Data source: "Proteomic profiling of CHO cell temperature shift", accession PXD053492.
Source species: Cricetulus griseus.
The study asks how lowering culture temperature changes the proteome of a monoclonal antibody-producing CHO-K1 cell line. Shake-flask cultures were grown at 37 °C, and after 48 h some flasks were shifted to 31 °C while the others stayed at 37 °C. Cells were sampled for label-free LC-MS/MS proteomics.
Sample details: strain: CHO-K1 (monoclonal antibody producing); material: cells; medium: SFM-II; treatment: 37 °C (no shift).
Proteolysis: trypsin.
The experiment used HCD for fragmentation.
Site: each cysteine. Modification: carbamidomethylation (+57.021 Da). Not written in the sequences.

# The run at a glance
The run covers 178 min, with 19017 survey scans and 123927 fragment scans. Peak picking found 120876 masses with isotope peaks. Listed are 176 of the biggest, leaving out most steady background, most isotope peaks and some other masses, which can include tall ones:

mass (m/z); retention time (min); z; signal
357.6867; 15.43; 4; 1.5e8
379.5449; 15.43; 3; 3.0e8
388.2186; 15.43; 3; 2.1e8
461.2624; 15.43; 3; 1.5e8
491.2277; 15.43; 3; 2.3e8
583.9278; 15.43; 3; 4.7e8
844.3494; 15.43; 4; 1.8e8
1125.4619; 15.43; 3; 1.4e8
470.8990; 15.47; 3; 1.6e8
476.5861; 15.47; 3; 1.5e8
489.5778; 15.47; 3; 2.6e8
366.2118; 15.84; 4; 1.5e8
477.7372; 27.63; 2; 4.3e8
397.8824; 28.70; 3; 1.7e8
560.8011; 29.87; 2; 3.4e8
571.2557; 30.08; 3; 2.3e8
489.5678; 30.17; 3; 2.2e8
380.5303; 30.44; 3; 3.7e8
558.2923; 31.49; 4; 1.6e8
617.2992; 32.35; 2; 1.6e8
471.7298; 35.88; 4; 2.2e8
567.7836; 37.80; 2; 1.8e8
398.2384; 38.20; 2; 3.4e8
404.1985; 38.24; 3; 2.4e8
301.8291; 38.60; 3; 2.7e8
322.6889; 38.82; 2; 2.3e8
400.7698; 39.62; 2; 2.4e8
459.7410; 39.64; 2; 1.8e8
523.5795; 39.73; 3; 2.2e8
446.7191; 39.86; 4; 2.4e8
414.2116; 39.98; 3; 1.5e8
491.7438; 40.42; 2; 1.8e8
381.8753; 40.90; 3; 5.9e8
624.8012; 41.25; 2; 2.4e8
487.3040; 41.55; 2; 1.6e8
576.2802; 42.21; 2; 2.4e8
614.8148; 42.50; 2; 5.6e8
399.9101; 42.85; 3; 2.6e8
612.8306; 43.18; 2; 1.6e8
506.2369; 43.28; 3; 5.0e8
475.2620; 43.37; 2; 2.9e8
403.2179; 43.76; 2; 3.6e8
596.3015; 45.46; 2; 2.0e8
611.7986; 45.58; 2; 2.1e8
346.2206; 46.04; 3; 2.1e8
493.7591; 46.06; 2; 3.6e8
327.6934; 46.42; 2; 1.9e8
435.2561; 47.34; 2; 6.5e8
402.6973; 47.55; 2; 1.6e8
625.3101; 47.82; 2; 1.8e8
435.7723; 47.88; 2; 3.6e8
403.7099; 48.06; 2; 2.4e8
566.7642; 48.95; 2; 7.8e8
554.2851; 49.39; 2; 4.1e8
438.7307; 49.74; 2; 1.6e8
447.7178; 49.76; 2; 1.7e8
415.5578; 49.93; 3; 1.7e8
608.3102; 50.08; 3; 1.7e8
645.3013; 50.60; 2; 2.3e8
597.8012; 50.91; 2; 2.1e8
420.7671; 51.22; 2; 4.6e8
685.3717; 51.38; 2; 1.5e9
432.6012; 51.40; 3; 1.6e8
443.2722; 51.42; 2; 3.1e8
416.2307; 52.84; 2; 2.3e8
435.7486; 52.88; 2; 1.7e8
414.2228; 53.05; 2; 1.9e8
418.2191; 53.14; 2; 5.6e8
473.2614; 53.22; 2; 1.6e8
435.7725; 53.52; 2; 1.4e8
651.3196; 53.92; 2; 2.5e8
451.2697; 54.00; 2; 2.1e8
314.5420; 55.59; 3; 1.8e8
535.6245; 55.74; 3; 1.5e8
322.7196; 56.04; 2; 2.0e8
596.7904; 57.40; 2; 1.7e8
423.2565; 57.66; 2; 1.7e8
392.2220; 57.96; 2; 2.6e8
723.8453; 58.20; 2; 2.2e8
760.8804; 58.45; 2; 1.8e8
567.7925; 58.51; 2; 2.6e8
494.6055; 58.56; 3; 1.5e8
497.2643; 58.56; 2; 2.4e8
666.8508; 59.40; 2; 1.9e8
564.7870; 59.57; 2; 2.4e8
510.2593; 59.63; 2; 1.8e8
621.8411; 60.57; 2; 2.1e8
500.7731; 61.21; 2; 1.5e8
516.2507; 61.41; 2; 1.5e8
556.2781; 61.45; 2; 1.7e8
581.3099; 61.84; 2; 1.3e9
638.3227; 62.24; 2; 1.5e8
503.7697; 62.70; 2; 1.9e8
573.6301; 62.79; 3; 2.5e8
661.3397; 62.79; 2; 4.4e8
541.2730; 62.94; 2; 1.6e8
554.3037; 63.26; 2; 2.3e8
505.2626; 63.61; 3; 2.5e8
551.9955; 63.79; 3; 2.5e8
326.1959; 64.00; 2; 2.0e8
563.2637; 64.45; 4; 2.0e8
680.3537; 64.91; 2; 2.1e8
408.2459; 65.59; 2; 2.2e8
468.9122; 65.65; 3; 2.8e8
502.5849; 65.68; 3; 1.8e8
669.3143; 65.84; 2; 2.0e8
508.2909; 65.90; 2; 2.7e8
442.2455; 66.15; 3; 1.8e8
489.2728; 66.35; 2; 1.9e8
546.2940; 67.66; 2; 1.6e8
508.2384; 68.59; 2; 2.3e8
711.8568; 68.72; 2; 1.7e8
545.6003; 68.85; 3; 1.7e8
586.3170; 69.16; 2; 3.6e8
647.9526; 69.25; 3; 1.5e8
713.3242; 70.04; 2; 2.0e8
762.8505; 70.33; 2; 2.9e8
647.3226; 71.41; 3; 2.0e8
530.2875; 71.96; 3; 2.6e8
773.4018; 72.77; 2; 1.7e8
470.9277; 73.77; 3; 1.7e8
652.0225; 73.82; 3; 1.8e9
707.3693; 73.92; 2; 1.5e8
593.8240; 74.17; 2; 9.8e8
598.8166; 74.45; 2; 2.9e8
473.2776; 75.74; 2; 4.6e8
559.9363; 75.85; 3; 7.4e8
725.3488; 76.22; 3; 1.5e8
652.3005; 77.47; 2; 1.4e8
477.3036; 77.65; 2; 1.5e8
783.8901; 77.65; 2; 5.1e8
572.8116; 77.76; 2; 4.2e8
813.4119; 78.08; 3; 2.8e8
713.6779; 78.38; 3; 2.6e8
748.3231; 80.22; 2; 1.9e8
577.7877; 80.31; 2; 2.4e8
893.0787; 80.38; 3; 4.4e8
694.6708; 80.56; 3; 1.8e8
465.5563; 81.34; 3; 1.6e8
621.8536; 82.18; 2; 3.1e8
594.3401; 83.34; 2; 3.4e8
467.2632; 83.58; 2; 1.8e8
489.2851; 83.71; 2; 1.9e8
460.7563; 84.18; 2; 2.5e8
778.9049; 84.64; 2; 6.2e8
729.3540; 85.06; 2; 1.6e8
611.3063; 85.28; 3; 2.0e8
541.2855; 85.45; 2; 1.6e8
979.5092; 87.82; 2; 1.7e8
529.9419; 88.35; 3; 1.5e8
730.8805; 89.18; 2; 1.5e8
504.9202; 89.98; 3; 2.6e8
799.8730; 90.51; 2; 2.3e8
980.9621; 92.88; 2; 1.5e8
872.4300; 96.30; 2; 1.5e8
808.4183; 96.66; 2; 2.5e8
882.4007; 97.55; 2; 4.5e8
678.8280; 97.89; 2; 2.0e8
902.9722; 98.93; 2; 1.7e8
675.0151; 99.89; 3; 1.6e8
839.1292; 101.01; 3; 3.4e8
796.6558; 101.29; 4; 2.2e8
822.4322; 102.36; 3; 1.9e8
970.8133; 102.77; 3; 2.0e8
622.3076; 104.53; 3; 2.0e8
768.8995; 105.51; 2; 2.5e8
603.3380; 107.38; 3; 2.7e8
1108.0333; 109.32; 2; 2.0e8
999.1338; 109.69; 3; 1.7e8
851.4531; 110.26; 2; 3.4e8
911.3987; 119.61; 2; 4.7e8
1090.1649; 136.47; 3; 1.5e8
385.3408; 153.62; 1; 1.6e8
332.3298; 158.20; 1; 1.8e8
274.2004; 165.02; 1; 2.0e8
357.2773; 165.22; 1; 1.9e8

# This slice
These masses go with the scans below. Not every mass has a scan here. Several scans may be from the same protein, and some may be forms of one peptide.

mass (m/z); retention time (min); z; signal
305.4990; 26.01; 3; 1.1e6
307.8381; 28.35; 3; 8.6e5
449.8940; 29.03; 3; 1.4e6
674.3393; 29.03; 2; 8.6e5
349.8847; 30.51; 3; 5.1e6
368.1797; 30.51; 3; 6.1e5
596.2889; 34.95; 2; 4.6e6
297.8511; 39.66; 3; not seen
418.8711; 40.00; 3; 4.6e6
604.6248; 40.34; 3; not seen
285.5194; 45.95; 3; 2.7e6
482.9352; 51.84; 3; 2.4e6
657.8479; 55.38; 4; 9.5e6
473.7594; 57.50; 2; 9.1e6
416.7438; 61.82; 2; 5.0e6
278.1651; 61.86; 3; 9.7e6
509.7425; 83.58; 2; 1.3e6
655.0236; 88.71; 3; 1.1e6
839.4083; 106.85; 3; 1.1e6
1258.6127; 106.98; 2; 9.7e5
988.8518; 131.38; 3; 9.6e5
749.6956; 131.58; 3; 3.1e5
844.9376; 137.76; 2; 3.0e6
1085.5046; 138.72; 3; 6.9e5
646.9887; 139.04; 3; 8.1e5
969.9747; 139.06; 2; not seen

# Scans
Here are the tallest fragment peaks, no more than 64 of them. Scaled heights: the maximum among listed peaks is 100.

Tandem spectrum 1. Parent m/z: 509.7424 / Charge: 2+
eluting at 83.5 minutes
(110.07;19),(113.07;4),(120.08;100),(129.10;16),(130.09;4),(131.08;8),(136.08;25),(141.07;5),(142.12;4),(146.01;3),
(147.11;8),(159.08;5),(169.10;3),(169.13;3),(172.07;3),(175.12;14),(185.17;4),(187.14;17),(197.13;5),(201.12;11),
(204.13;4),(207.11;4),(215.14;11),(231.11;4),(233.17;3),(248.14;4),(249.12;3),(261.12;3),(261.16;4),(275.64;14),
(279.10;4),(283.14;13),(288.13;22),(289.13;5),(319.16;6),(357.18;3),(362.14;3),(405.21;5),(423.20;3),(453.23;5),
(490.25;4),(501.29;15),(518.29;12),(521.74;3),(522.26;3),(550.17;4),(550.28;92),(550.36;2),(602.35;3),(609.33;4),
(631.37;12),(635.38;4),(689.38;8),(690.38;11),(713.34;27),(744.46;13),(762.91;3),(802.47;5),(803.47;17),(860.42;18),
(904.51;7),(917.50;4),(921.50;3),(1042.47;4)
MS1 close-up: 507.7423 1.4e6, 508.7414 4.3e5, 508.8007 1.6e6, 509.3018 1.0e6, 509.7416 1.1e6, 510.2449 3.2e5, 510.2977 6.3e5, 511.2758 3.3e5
ID: not identified

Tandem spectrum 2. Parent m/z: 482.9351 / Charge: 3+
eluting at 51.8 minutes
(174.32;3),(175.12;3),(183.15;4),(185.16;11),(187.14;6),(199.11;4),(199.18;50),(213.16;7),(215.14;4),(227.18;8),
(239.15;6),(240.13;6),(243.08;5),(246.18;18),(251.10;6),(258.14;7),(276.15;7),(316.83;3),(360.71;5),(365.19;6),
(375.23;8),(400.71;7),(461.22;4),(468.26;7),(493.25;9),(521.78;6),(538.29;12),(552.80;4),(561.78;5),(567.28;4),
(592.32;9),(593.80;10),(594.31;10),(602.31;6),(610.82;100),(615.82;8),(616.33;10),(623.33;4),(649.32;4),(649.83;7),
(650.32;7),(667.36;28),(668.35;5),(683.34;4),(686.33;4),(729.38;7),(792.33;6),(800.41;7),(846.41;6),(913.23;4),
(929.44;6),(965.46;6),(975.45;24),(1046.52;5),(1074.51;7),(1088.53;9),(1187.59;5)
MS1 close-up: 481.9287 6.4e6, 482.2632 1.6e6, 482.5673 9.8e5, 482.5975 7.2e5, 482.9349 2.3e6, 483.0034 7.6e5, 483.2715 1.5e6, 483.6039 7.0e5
ID: no confident match

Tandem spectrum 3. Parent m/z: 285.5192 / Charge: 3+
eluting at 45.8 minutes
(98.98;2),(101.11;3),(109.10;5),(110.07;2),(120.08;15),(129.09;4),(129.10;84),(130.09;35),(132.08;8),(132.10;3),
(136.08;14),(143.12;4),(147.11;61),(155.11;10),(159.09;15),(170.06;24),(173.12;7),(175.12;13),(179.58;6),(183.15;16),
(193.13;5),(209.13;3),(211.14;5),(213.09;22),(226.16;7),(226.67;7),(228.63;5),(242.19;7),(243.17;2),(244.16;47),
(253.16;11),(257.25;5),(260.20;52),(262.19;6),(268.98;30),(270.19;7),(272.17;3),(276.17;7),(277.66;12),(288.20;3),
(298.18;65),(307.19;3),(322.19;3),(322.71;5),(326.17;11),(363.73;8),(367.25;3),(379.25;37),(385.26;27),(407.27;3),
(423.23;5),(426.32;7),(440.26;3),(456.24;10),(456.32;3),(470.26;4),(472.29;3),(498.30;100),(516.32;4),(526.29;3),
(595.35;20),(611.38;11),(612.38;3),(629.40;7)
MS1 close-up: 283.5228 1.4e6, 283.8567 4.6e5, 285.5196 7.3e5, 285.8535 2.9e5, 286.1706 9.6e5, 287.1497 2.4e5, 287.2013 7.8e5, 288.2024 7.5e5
ID: PLRLDIK
Match confidence: 98%
Protein: Coatomer subunit beta' (Copb2, A0A8C2L9G7)
Explained peaks: 101.11 (immonium K), 129.10 (y(1)-H2O), 130.09 (y(1)-NH3), 147.11 (y(1)), 175.12 (b(3)-H2O^2+), 183.15 (a(2)), 193.13 (b(2)-H2O), 211.14 (b(2)), 242.19 (y(2)-H2O), 243.17 (y(2)-NH3), 260.20 (y(2)), 298.18 (b(5)^2+), 322.71 (y(5)^2+), 367.25 (b(3)), 379.25 (y(6)^2+), 498.30 (internal LRLD), 595.35 (b(5))

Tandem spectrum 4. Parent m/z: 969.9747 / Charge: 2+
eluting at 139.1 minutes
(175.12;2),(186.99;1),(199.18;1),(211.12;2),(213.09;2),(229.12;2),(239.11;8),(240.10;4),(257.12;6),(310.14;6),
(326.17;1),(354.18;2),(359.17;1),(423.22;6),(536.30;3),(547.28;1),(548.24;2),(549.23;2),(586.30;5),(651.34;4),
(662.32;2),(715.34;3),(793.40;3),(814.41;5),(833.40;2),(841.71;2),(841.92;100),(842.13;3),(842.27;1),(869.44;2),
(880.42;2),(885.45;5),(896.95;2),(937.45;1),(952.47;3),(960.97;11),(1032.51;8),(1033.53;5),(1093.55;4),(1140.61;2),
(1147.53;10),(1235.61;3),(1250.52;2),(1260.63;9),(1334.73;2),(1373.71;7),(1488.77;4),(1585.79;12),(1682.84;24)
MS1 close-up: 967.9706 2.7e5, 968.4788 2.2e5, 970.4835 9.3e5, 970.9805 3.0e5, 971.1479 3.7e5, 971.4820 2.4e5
ID: QQPPDLLDFAVEYFTR
Match confidence: 90%
Protein: cAMP-dependent protein kinase type II-alpha regulatory subunit (Prkar2a, A0A8C2QGP9)
Explained peaks: 175.12 (y(1)), 213.09 (internal PD), 229.12 (internal DL), 239.11 (b(2)-H2O), 240.10 (b(2)-NH3), 257.12 (b(2)), 310.14 (internal PPD), 326.17 (internal PDL), 354.18 (b(3)), 423.22 (internal PPDL), 536.30 (internal PPDLL), 548.24 (b(5)-H2O), 549.23 (b(5)-NH3), 586.30 (y(4)), 651.34 (internal PPDLLD), 662.32 (b(6)-NH3), 715.34 (y(5)), 793.40 (y(13)^2+), 814.41 (y(6)), 841.92 (y(14)^2+), 885.45 (y(7)), 896.95 (y(15)-H2O^2+), 960.97 (p-H2O^2+), 1032.51 (y(8)), 1147.53 (y(9)), 1260.63 (y(10)), 1373.71 (y(11)), 1585.79 (y(13)), 1682.84 (y(14))

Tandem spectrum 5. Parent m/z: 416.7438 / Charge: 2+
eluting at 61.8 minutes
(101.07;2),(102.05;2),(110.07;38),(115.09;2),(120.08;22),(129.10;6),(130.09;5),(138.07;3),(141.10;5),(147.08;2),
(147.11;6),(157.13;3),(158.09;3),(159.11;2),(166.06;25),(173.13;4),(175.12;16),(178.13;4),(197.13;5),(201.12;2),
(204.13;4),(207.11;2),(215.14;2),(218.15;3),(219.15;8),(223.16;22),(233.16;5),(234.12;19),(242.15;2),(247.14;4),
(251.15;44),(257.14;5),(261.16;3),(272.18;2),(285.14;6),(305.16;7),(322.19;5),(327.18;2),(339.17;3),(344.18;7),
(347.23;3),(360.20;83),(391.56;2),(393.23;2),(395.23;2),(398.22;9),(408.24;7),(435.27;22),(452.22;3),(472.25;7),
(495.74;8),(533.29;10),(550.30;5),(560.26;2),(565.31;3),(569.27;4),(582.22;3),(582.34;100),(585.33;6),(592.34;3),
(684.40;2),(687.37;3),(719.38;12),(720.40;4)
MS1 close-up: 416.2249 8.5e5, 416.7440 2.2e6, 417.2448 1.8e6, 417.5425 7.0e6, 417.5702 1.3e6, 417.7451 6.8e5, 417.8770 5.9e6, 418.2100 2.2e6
ID: HIALHNK
Match confidence: 85%
Close rivals: IHALHNK (10%)
The peaks leave doubt about the order of one residue pair.
Protein: Transient receptor potential cation channel subfamily A member 1 (Trpa1, A0A8C2L828)
Explained peaks for the leading candidate: 110.07 (immonium H), 129.10 (y(1)-H2O), 130.09 (y(1)-NH3), 147.11 (y(1)), 223.16 (a(2)), 251.15 (b(2)), 261.16 (y(2)), 322.19 (b(3)), 398.22 (y(3)), 435.27 (b(4)), 565.31 (y(5)-NH3), 582.34 (y(5))

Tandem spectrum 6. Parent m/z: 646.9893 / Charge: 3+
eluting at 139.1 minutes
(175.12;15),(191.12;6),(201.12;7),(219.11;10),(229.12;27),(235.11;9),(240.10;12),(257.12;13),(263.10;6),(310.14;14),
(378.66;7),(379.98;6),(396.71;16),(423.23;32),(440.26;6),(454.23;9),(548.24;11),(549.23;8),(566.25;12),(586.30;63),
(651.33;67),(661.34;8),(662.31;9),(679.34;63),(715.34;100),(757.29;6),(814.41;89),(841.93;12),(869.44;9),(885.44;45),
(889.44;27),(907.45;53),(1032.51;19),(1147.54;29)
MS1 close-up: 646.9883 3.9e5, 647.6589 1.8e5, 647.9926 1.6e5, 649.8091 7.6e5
The same neutral mass as scan 4, in a different charge state and at about the same time. Shared peaks include scan 4's b(2), y(1), y(4), y(5), y(6), y(7), y(8) and y(9).
ID: QQPPDLLDFAVEYFTR
Match confidence: 99%
Protein: cAMP-dependent protein kinase type II-alpha regulatory subunit (Prkar2a, A0A8C2QGP9)
Explained peaks: 175.12 (y(1)), 191.12 (internal FA-CO), 201.12 (internal DL-CO), 219.11 (internal FA), 229.12 (internal DL), 235.11 (internal DF-CO), 240.10 (b(2)-NH3), 257.12 (b(2)), 263.10 (internal DF), 310.14 (internal PPD), 548.24 (b(5)-H2O), 549.23 (b(5)-NH3), 566.25 (b(5)), 586.30 (y(4)), 651.33 (internal PPDLLD), 662.31 (b(6)-NH3), 679.34 (b(6)), 715.34 (y(5)), 814.41 (y(6)), 885.44 (y(7)), 889.44 (b(8)-H2O), 907.45 (b(8)), 1032.51 (y(8)), 1147.54 (y(9))

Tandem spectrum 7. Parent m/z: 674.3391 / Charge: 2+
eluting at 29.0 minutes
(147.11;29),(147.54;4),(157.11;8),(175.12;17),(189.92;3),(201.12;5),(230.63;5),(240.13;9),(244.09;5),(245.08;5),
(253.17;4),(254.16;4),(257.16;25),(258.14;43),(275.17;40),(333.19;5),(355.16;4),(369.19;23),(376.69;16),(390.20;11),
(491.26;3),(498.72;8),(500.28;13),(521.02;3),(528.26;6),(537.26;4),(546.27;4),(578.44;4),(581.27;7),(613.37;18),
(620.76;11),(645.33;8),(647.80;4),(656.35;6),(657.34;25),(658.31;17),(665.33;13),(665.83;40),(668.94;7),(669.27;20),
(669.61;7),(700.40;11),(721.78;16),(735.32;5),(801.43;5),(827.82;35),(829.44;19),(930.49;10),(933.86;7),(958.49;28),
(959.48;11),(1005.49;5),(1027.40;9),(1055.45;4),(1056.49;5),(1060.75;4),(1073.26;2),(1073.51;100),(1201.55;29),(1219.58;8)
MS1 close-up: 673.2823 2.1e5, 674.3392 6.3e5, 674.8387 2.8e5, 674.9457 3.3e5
ID: RITELSEEDQK
Match confidence: 99%
Protein: Nucleolar GTP-binding protein 1 (Gtpbp4, G3GR93)
Explained peaks: 147.11 (y(1)), 201.12 (internal LS), 244.09 (internal DQ), 245.08 (internal ED), 257.16 (y(2)-H2O), 258.14 (y(2)-NH3), 275.17 (y(2)), 390.20 (y(3)), 500.28 (b(4)), 528.26 (b(9)-H2O^2+), 537.26 (b(9)^2+), 613.37 (b(5)), 665.33 (p-H2O^2+), 665.83 (p-NH3^2+), 700.40 (b(6)), 735.32 (y(6)), 829.44 (b(7)), 930.49 (a(8)), 958.49 (b(8)), 1056.49 (b(9)-NH3), 1073.51 (b(9)), 1201.55 (b(10))

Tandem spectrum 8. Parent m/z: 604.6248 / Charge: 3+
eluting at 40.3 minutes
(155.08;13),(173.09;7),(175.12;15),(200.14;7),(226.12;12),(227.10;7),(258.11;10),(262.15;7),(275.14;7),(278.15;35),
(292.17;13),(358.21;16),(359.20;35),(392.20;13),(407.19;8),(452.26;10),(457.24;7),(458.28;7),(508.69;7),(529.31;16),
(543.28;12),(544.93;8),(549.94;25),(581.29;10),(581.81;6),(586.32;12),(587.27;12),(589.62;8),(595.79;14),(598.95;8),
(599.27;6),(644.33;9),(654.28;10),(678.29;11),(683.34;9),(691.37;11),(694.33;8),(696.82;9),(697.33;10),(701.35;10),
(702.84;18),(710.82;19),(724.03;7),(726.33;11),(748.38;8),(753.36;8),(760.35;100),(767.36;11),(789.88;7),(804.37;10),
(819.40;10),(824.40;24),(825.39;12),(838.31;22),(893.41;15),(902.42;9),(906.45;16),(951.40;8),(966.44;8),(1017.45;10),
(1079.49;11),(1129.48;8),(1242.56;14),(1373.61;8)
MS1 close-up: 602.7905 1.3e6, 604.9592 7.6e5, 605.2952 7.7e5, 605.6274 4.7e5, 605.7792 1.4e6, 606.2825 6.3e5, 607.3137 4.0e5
ID: YKDQDEEDRQLIMK selected as M+1
Match confidence: 99%
Protein: Ribosome quality control complex subunit NEMF (LOC100771080, A0A8C2MHG6)
Explained peaks: 275.14 (b(2)-NH3), 278.15 (y(2)), 292.17 (b(2)), 407.19 (b(3)), 452.26 (y(7)^2+), 549.94 (y(13)^3+), 581.29 (y(9)^2+), 654.28 (b(10)^2+), 694.33 (y(11)-NH3^2+), 702.84 (y(11)^2+), 710.82 (b(11)^2+), 760.35 (y(12)^2+), 767.36 (b(12)^2+), 824.40 (y(13)^2+)

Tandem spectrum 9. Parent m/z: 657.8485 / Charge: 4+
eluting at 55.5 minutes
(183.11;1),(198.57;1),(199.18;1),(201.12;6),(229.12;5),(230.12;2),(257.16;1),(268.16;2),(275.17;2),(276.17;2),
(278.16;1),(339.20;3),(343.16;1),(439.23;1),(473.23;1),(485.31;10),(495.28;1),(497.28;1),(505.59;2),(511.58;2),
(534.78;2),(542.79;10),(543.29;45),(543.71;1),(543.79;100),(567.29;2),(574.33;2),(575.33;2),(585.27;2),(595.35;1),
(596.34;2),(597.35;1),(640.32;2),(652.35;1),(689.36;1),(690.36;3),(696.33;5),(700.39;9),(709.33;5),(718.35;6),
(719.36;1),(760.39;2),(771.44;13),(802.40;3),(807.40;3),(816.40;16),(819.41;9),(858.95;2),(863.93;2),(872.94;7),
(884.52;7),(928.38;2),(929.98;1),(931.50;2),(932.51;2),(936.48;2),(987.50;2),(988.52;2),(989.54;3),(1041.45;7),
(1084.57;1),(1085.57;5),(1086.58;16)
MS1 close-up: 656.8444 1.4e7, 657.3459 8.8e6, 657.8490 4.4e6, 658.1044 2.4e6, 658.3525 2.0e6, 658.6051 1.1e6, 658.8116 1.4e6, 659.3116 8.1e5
ID: TTVHQEPDGKPASSPVILASQPIQK
Match confidence: 90%
Protein: Coatomer subunit beta' (Copb2, A0A8C2L9G7)
Explained peaks: 257.16 (y(2)-H2O), 275.17 (y(2)), 339.20 (internal QPI), 343.16 (internal PASS), 439.23 (b(4)), 485.31 (y(4)), 511.58 (b(15)^3+), 567.29 (b(5)), 574.33 (y(17)^3+), 596.34 (y(5)-NH3), 696.33 (b(6)), 700.39 (y(6)), 709.33 (b(14)-H2O^2+), 718.35 (b(14)^2+), 771.44 (y(7)), 807.40 (b(16)-H2O^2+), 816.40 (b(16)^2+), 863.93 (b(17)-H2O^2+), 872.94 (b(17)^2+), 884.52 (y(8)), 1086.58 (y(21)-H2O^2+)

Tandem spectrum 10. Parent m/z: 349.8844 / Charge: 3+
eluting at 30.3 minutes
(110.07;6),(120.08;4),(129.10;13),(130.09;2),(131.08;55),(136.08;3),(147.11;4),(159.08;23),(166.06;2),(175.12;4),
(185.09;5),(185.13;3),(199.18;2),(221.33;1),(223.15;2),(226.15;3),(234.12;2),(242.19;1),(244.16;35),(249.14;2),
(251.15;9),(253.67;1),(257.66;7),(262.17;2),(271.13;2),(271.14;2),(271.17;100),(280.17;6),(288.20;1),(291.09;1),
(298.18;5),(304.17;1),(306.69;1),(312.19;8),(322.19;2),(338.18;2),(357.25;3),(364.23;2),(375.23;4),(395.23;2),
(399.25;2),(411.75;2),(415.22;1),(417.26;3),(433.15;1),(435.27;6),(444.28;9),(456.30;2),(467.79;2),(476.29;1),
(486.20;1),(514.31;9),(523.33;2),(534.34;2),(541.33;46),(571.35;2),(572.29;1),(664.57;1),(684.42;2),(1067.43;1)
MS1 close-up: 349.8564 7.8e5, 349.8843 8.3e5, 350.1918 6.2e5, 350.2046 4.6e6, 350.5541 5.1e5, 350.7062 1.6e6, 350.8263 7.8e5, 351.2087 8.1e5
ID: LHLAVPNKR
Match confidence: 90%
Protein: Nucleolar GTP-binding protein 1 (Gtpbp4, G3GR93)
Explained peaks: 110.07 (immonium H), 175.12 (y(1)), 223.15 (a(2)), 249.14 (y(4)-NH3^2+), 251.15 (b(2)), 257.66 (y(4)^2+), 312.19 (y(8)^3+), 364.23 (b(3)), 399.25 (y(7)^2+), 417.26 (y(3)), 435.27 (b(4)), 467.79 (y(8)^2+), 514.31 (y(4)), 534.34 (b(5)), 684.42 (y(6))

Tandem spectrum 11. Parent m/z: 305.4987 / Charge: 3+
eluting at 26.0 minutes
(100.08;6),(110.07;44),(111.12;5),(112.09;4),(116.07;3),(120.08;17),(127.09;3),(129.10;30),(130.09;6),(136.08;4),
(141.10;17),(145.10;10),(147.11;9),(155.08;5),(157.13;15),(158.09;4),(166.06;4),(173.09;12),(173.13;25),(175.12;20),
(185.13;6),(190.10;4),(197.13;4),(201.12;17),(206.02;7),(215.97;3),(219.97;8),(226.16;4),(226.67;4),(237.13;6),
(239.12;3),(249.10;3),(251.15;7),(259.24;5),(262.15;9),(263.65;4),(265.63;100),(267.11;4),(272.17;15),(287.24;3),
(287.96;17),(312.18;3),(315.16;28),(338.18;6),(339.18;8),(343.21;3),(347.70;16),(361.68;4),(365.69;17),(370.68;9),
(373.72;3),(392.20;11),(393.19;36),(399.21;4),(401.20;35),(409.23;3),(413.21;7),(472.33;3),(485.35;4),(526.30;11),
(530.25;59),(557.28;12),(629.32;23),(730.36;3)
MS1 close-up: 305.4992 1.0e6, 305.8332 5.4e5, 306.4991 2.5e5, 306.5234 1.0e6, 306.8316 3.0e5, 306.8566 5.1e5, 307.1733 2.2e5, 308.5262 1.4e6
ID: LATVHMSR
Match confidence: 99%
Protein: Cleft lip and palate associated transmembrane protein 1 (Clptm1, A0A8C2LUQ0)
Explained peaks: 110.07 (immonium H), 112.09 (immonium R-NH3), 145.10 (internal AT-CO), 155.08 (internal AT-H2O), 157.13 (a(2)), 158.09 (y(1)-NH3), 173.09 (internal AT), 173.13 (internal TV-CO), 175.12 (y(1)), 185.13 (b(2)), 201.12 (internal TV), 237.13 (internal VH), 262.15 (y(2)), 265.63 (y(4)^2+), 315.16 (y(5)^2+), 338.18 (internal TVH), 365.69 (y(6)^2+), 392.20 (y(7)-H2O^2+), 393.19 (y(3)), 401.20 (y(7)^2+), 530.25 (y(4)), 629.32 (y(5)), 730.36 (y(6))

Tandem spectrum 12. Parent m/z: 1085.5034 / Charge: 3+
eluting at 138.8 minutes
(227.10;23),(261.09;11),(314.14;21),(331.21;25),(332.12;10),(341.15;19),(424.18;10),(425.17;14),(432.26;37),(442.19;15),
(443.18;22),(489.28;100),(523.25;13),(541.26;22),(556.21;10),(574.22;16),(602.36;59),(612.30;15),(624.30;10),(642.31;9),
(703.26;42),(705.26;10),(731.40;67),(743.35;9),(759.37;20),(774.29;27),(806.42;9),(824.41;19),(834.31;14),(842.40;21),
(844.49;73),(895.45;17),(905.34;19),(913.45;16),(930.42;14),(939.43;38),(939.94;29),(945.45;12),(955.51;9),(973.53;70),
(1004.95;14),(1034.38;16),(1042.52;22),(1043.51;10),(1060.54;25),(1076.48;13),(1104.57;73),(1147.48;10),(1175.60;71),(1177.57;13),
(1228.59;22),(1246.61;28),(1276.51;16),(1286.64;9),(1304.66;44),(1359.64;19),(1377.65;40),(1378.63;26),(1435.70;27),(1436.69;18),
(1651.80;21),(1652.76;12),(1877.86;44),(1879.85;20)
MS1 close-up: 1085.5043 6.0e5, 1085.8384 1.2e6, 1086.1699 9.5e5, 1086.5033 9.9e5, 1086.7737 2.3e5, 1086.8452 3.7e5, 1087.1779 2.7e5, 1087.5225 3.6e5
ID: SLTPDQTVAFWMPESEMEAMELELGTGVR
Match confidence: 99%
Protein: Arpin (LOC100753100, A0A8C2MW47)
Explained peaks: 227.10 (internal PE), 261.09 (internal EM), 331.21 (y(3)), 332.12 (internal MEA), 341.15 (internal PDQ), 432.26 (y(4)), 443.18 (internal PESE), 489.28 (y(5)), 541.26 (internal PDQTV), 574.22 (internal PESEM), 602.36 (y(6)), 612.30 (internal PDQTVA), 624.30 (b(6)-H2O), 642.31 (b(6)), 703.26 (internal PESEME), 731.40 (y(7)), 743.35 (b(7)), 824.41 (b(8)-H2O), 844.49 (y(8)), 895.45 (b(9)-H2O), 913.45 (b(9)), 930.42 (y(17)-H2O^2+), 939.43 (y(17)^2+), 955.51 (y(9)-H2O), 973.53 (y(9)), 1004.95 (y(18)^2+), 1042.52 (b(10)-H2O), 1043.51 (b(10)-NH3), 1060.54 (b(10)), 1104.57 (y(10)), 1175.60 (y(11)), 1228.59 (b(11)-H2O), 1246.61 (b(11)), 1286.64 (y(12)-H2O), 1304.66 (y(12)), 1359.64 (b(12)-H2O), 1377.65 (b(12)), 1435.70 (y(13)), 1877.86 (y(17))

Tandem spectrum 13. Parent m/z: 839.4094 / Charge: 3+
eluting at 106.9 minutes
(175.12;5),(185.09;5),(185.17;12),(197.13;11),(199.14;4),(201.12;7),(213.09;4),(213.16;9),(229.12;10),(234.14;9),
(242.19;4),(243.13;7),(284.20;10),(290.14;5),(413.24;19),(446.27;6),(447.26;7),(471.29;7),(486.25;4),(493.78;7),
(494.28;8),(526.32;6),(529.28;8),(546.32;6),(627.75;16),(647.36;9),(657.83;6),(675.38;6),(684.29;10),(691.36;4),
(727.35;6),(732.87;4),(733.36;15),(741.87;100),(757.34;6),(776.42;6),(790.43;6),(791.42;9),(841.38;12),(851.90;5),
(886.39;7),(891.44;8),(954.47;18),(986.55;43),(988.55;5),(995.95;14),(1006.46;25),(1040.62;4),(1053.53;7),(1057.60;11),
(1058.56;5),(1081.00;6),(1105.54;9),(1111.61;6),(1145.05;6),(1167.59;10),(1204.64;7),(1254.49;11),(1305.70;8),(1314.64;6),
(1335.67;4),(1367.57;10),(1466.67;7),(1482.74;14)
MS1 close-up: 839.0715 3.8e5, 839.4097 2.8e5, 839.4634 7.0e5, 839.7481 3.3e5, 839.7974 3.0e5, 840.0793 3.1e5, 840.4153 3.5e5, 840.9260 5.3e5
ID: GLIEIPSLSEENEVDDTEVNVSK
Match confidence: 99%
Protein: Activator of 90 kDa heat shock protein ATPase homolog 2 isoform X3 (Ahsa2p, A0A9J7EV46)
Explained peaks: 234.14 (y(2)), 284.20 (b(3)), 413.24 (b(4)), 447.26 (y(4)), 526.32 (b(5)), 546.32 (y(5)), 675.38 (y(6)), 776.42 (y(7)), 891.44 (y(8)), 995.95 (y(18)^2+), 1006.46 (y(9)), 1105.54 (y(10))
Another precursor seems to contribute: VETGVLKPGMVVTFAPVNVTTEVK, charge 3, m/z 839.13; its peaks: 229.12 (b(2)), 486.25 (b(5)), 790.43 (y(7)), 986.55 (y(9)), 1057.60 (y(10)), 1111.61 (b(11)), 1305.70 (y(12))

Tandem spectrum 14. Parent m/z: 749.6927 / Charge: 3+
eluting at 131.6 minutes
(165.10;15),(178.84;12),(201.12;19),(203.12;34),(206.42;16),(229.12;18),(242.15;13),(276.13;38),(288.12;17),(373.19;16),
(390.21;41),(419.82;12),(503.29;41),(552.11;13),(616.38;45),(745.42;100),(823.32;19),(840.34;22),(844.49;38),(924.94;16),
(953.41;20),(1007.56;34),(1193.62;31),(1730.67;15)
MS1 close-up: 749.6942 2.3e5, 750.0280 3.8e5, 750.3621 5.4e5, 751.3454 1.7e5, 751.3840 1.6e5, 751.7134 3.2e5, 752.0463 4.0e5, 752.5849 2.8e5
ID: FQMFDGNITGEYVELLTNR
Match confidence: 99%
Protein: Activator of 90 kDa heat shock protein ATPase homolog 2 isoform X3 (Ahsa2p, A0A9J7EV46)
Explained peaks: 201.12 (internal VE-CO), 229.12 (internal VE), 276.13 (b(2)), 390.21 (y(3)), 503.29 (y(4)), 616.38 (y(5)), 745.42 (y(6)), 823.32 (b(7)-NH3), 840.34 (b(7)), 844.49 (y(7)), 953.41 (b(8)), 1007.56 (y(8)), 1193.62 (y(10))

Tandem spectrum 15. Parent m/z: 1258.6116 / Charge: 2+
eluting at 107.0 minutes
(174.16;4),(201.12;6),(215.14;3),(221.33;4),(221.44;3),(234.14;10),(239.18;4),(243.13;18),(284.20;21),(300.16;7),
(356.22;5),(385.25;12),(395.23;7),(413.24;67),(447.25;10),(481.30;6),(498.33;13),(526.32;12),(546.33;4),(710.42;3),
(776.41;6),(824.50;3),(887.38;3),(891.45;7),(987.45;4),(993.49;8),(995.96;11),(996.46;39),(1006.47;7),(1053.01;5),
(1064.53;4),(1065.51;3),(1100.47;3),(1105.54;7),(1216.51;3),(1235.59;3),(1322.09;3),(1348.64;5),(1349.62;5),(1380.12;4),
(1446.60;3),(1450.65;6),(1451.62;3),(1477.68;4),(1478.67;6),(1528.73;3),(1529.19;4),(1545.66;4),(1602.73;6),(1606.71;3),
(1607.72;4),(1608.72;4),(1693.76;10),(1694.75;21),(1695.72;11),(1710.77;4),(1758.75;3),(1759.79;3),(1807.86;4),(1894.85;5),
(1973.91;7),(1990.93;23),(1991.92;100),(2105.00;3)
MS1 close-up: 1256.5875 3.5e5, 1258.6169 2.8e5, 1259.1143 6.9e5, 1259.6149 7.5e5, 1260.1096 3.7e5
The same neutral mass as scan 13, in a different charge state and at about the same time. Recurring here: scan 13's y(2), y(4), y(5), y(7), y(8), y(9), y(10) and y(18)^2+.
ID: GLIEIPSLSEENEVDDTEVNVSK
Match confidence: 99%
Protein: Activator of 90 kDa heat shock protein ATPase homolog 2 isoform X3 (Ahsa2p, A0A9J7EV46)
Explained peaks: 234.14 (y(2)), 284.20 (b(3)), 356.22 (internal LIE), 385.25 (a(4)), 395.23 (b(4)-H2O), 413.24 (b(4)), 447.25 (y(4)), 498.33 (a(5)), 526.32 (b(5)), 546.33 (y(5)), 776.41 (y(7)), 891.45 (y(8)), 987.45 (y(18)-NH3^2+), 995.96 (y(18)^2+), 1006.47 (y(9)), 1105.54 (y(10)), 1477.68 (y(13)), 1478.67 (y(13) isotope), 1606.71 (y(14)), 1607.72 (y(14) isotope), 1608.72 (y(14) 2nd isotope), 1990.93 (y(18))

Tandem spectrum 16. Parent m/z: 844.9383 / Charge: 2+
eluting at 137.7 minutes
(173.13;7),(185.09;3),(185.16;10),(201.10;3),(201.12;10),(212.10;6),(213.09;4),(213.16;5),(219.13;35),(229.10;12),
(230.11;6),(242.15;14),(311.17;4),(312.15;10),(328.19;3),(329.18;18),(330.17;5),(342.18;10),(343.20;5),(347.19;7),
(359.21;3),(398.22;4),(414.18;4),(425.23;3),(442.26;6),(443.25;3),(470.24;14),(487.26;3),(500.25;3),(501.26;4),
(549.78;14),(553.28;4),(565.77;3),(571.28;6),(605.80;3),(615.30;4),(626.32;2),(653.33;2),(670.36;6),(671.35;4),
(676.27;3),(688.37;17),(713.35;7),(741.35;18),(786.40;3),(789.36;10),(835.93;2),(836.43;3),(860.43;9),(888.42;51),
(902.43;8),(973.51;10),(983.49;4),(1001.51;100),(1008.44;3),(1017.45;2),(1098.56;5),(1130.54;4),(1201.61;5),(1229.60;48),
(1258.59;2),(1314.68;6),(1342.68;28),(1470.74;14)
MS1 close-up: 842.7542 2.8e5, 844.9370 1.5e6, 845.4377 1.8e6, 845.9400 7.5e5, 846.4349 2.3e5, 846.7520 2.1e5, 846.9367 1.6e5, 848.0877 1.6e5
ID: VLDFEHFLPMLQTV
Match confidence: 99%
Protein: Myosin light polypeptide 6 isoform X3 (Myl6, A0A8C2LZD6)
Explained peaks: 185.16 (a(2)), 201.10 (internal PM-CO), 201.12 (y(2)-H2O), 212.10 (internal QT-H2O), 213.16 (b(2)), 219.13 (y(2)), 229.10 (internal PM), 230.11 (internal QT), 242.15 (internal LQ), 328.19 (b(3)), 329.18 (y(3)-H2O), 330.17 (y(3)-NH3), 342.18 (internal LPM), 343.20 (internal LQT), 347.19 (y(3)), 398.22 (internal HFL), 414.18 (internal FEH), 443.25 (y(4)-NH3), 470.24 (internal PMLQ), 501.26 (b(8)^2+), 549.78 (b(9)^2+), 615.30 (b(10)^2+), 670.36 (y(6)-H2O), 671.35 (y(6)-NH3), 688.37 (y(6)), 741.35 (b(6)), 786.40 (b(13)^2+), 835.93 (p-H2O^2+), 836.43 (p-NH3^2+), 860.43 (a(7)), 888.42 (b(7)), 973.51 (a(8)), 983.49 (b(8)-H2O), 1001.51 (b(8)), 1098.56 (b(9)), 1201.61 (a(10)), 1229.60 (b(10)), 1342.68 (b(11)), 1470.74 (b(12))

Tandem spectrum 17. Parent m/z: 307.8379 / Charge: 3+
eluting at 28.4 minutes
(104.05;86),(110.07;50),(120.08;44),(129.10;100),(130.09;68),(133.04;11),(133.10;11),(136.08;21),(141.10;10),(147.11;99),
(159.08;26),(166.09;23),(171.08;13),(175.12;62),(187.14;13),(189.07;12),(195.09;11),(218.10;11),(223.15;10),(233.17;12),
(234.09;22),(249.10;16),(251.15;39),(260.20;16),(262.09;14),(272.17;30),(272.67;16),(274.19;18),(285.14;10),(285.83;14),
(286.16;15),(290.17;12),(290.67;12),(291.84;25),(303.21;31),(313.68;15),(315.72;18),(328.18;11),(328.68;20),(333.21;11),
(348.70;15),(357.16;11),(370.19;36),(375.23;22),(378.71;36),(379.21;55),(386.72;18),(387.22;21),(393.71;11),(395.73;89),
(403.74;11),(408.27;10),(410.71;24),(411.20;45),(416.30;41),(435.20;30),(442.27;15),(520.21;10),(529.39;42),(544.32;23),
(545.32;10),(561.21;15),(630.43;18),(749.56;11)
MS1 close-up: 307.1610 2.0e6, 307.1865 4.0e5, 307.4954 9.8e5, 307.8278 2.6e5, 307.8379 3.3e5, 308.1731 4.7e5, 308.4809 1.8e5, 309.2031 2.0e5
ID: MCTIIKR
Match confidence: 99%
Protein: Nucleolar GTP-binding protein 1 (Gtpbp4, G3GR93)
Explained peaks: 104.05 (immonium M), 133.04 (immonium C(cam)), 175.12 (y(1)), 303.21 (y(2)), 315.72 (y(5)^2+), 386.72 (y(6)-H2O^2+), 387.22 (y(6)-NH3^2+), 395.73 (y(6)^2+), 416.30 (y(3)), 529.39 (y(4)), 630.43 (y(5))

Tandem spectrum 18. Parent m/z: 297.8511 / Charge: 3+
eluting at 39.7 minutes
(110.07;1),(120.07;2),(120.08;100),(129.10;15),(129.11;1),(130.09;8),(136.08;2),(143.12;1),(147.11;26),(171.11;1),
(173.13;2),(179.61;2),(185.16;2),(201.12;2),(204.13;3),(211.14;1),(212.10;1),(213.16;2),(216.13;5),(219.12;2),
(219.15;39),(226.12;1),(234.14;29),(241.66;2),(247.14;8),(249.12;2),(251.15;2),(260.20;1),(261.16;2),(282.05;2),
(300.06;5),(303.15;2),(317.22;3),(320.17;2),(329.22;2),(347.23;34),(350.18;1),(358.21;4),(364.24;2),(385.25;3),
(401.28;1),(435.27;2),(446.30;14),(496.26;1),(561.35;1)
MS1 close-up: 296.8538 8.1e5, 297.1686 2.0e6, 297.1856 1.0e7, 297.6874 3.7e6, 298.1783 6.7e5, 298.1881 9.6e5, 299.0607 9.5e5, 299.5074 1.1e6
Against scan 10, the neutral mass is about 156.10 Da lighter. Recurring here: that scan's b(2), b(3) and b(4). Shifted by that mass, divided by the ion's charge: that scan's y(3) to 261.16 (y(2) here), y(4) to 358.21 (y(3) here), y(4)^2+ to 179.61 (y(3)^2+ here).
ID: LHLAVPNK
Match confidence: 90%
Protein: Nucleolar GTP-binding protein 1 (Gtpbp4, G3GR93)
Explained peaks: 110.07 (immonium H), 129.10 (y(1)-H2O), 130.09 (y(1)-NH3), 147.11 (y(1)), 179.61 (y(3)^2+), 251.15 (b(2)), 261.16 (y(2)), 358.21 (y(3)), 364.24 (b(3)), 435.27 (b(4))

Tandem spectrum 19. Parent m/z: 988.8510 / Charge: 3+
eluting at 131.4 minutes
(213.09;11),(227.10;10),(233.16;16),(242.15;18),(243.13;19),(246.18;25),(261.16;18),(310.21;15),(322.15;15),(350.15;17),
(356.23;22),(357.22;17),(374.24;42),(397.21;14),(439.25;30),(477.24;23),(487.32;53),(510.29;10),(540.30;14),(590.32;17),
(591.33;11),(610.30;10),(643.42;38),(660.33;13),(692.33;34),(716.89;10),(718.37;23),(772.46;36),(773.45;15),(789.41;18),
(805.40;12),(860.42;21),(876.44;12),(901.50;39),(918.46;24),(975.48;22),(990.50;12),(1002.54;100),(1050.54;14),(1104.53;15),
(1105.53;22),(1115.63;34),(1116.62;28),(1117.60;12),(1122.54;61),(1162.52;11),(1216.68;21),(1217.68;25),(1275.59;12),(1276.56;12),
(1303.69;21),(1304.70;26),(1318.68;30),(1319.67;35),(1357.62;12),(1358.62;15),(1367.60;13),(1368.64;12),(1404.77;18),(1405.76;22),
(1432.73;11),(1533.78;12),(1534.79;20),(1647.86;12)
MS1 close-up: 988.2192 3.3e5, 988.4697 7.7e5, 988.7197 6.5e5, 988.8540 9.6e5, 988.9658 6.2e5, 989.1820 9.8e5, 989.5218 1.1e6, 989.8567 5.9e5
ID: IFTDLQAEGFPVIETSTLTEEGVIQVK
Match confidence: 99%
Protein: Nucleolar GTP-binding protein 1 (Gtpbp4, G3GR93)
Explained peaks: 233.16 (a(2)), 242.15 (internal LQ), 243.13 (internal IE), 246.18 (y(2)), 261.16 (b(2)), 310.21 (internal PVI), 356.23 (y(3)-H2O), 357.22 (y(3)-NH3), 374.24 (y(3)), 439.25 (internal PVIE), 477.24 (b(4)), 487.32 (y(4)), 540.30 (internal PVIET), 590.32 (b(5)), 643.42 (y(6)), 718.37 (b(6)), 772.46 (y(7)), 789.41 (b(7)), 901.50 (y(8)), 918.46 (b(8)), 975.48 (b(9)), 1002.54 (y(9)), 1104.53 (b(10)-H2O), 1105.53 (b(10)-NH3), 1115.63 (y(10)), 1122.54 (b(10)), 1216.68 (y(11)), 1217.68 (y(11) isotope), 1303.69 (y(12)), 1304.70 (y(12) isotope), 1318.68 (b(12)), 1404.77 (y(13)), 1405.76 (y(13) isotope), 1533.78 (y(14)), 1534.79 (y(14) isotope)

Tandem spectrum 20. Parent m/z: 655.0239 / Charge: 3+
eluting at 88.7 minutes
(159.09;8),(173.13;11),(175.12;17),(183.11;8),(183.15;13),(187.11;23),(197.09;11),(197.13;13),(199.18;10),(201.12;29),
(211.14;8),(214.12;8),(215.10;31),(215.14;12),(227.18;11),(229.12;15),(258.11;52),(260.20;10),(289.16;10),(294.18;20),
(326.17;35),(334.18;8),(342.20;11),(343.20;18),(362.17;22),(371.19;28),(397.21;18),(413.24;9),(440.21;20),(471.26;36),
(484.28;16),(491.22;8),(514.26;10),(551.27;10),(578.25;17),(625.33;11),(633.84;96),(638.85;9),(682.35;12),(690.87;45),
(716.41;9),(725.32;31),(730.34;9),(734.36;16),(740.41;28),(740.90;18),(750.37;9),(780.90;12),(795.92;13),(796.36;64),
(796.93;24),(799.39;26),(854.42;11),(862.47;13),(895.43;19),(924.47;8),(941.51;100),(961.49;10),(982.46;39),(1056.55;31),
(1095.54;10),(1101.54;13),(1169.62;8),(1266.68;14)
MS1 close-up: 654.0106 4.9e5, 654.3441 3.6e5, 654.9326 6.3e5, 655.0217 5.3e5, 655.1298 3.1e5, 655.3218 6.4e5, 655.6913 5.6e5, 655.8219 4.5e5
ID: AADLLVNPLDPQNADKIR
Match confidence: 99%
Protein: non-specific serine/threonine protein kinase (Srpk2, A0A9J7JBH0)
Explained peaks: 175.12 (y(1)), 183.15 (internal PL-CO), 199.18 (internal LL-CO), 201.12 (internal DL-CO), 211.14 (internal PL), 214.12 (internal VN), 227.18 (internal LL), 229.12 (internal DL), 258.11 (b(3)), 326.17 (internal PLD), 342.20 (internal DLL), 343.20 (a(4)), 371.19 (b(4)), 413.24 (internal ADLL), 440.21 (internal NPLD), 471.26 (y(8)^2+), 484.28 (b(5)), 625.33 (y(11)-NH3^2+), 633.84 (y(11)^2+), 682.35 (y(12)-NH3^2+), 690.87 (y(12)^2+), 716.41 (y(6)), 740.41 (y(13)^2+), 796.93 (y(14)^2+), 941.51 (y(8)), 1056.55 (y(9)), 1169.62 (y(10)), 1266.68 (y(11))
Another precursor seems to contribute: DVLSVAFSSDNR, charge 2, m/z 655.32; its peaks: 215.10 (b(2)), 289.16 (y(2)), 491.22 (y(4)), 578.25 (y(5)), 725.32 (y(6)), 796.36 (y(7)), 895.43 (y(8)), 982.46 (y(9)), 1095.54 (y(10))

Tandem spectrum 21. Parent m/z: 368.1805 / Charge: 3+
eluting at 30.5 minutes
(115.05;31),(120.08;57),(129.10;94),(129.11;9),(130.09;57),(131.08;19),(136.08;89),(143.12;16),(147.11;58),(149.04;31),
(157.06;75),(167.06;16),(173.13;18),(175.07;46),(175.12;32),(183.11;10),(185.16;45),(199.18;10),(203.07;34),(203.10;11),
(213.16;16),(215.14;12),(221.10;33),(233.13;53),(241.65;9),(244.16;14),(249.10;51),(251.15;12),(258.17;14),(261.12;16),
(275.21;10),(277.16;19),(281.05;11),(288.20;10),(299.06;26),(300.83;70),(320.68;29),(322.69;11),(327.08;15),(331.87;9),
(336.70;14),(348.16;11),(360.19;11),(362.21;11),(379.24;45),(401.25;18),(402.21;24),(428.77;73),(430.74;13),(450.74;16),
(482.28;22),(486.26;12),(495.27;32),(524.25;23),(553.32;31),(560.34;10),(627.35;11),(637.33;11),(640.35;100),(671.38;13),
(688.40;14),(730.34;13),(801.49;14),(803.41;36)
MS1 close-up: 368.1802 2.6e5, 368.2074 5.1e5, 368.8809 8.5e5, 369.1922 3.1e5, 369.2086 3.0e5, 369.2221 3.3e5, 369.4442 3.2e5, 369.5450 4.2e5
ID: SDPYSAGHLR
Match confidence: 99%
Protein: LOW QUALITY PROTEIN: bromodomain-containing protein 4 isoform X2 (Brd4, A0A9J7G3N3)
Explained peaks: 129.11 (immonium R), 136.08 (immonium Y), 175.07 (a(2)), 175.12 (y(1)), 203.07 (b(2)), 241.65 (y(4)^2+), 277.16 (y(5)^2+), 288.20 (y(2)), 300.83 (y(8)^3+), 320.68 (y(6)^2+), 402.21 (y(7)^2+), 450.74 (y(8)^2+), 482.28 (y(4)), 553.32 (y(5)), 640.35 (y(6)), 803.41 (y(7))

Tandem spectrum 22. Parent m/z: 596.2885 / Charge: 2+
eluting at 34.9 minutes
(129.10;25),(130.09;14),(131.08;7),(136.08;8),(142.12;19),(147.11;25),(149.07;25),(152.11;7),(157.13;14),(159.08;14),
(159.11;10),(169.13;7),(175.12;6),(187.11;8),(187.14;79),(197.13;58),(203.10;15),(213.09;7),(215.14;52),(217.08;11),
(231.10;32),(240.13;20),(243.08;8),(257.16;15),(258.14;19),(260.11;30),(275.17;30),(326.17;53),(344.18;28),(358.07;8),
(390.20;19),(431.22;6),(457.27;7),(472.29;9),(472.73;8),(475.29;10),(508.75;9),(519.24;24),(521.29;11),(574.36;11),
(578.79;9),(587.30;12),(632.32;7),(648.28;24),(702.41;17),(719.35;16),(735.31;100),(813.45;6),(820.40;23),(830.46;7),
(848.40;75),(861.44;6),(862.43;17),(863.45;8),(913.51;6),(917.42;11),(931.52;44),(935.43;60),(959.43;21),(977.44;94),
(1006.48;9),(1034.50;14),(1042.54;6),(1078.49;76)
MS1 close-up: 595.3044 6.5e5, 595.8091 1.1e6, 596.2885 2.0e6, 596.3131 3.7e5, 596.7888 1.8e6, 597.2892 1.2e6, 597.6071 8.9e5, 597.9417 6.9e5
Against scan 7, the neutral mass is about 156.10 Da lighter. Shared peaks include that scan's y(1), y(2), y(3) and y(6). Moved by the same mass: that scan's b(4) to 344.18 (b(3) here), b(5) to 457.27 (b(4) here).
ID: ITELSEEDQK
Match confidence: 99%
Protein: Nucleolar GTP-binding protein 1 (Gtpbp4, G3GR93)
Explained peaks: 129.10 (y(1)-H2O), 130.09 (y(1)-NH3), 147.11 (y(1)), 187.14 (a(2)), 197.13 (b(2)-H2O), 203.10 (internal TE-CO), 213.09 (internal TE-H2O), 215.14 (b(2)), 217.08 (internal SE), 231.10 (internal TE), 257.16 (y(2)-H2O), 258.14 (y(2)-NH3), 275.17 (y(2)), 326.17 (b(3)-H2O), 344.18 (b(3)), 390.20 (y(3)), 457.27 (b(4)), 519.24 (y(4)), 648.28 (y(5)), 735.31 (y(6)), 848.40 (y(7)), 959.43 (y(8)-H2O), 977.44 (y(8)), 1078.49 (y(9))

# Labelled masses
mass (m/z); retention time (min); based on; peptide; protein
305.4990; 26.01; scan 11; LATVHMSR; Clptm1
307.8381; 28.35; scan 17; MCTIIKR; Gtpbp4
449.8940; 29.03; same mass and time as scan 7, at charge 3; RITELSEEDQK; Gtpbp4
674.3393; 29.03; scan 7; RITELSEEDQK; Gtpbp4
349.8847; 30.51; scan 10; LHLAVPNKR; Gtpbp4
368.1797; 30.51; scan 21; SDPYSAGHLR; Brd4
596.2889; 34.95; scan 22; ITELSEEDQK; Gtpbp4
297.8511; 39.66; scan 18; LHLAVPNK; Gtpbp4
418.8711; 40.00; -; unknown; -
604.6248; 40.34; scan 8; YKDQDEEDRQLIMK selected as M+1; Ribosome quality control complex subunit NEMF (A0A8C2MHG6)
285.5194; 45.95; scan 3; PLRLDIK; Copb2
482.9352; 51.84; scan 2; unknown; -
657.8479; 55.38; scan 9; TTVHQEPDGKPASSPVILASQPIQK; Copb2
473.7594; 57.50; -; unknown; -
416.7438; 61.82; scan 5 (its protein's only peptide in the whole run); HIALHNK; Trpa1 (rests on one peptide)
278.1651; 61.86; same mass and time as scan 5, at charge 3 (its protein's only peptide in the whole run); HIALHNK; Trpa1 (rests on one peptide)
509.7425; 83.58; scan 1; unknown; -
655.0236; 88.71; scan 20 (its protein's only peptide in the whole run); AADLLVNPLDPQNADKIR; Srpk2 (rests on one peptide)
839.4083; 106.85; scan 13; GLIEIPSLSEENEVDDTEVNVSK; Ahsa2p
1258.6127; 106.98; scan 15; GLIEIPSLSEENEVDDTEVNVSK; Ahsa2p
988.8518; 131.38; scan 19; IFTDLQAEGFPVIETSTLTEEGVIQVK; Gtpbp4
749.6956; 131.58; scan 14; FQMFDGNITGEYVELLTNR; Ahsa2p
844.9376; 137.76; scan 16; VLDFEHFLPMLQTV; Myl6
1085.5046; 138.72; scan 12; SLTPDQTVAFWMPESEMEAMELELGTGVR; Arpin (A0A8C2MW47)
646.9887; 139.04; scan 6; QQPPDLLDFAVEYFTR; Prkar2a
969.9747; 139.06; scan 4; QQPPDLLDFAVEYFTR; Prkar2a

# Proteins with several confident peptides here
- Scans 3 and 9: 2 peptides of Coatomer subunit beta' (Copb2, A0A8C2L9G7). These scans cover residues 2-8 and 847-871 of its 905 residues.
- Scans 7, 10, 17, 18, 19 and 22: 6 peptides of Nucleolar GTP-binding protein 1 (Gtpbp4, G3GR93). These scans cover residues 137-143, 295-332 and 360-368 of its 634 residues.
- Scans 13, 14 and 15: 2 peptides of Activator of 90 kDa heat shock protein ATPase homolog 2 isoform X3 (Ahsa2p, A0A9J7EV46). These scans cover residues 102-124 and 245-263 of its 333 residues.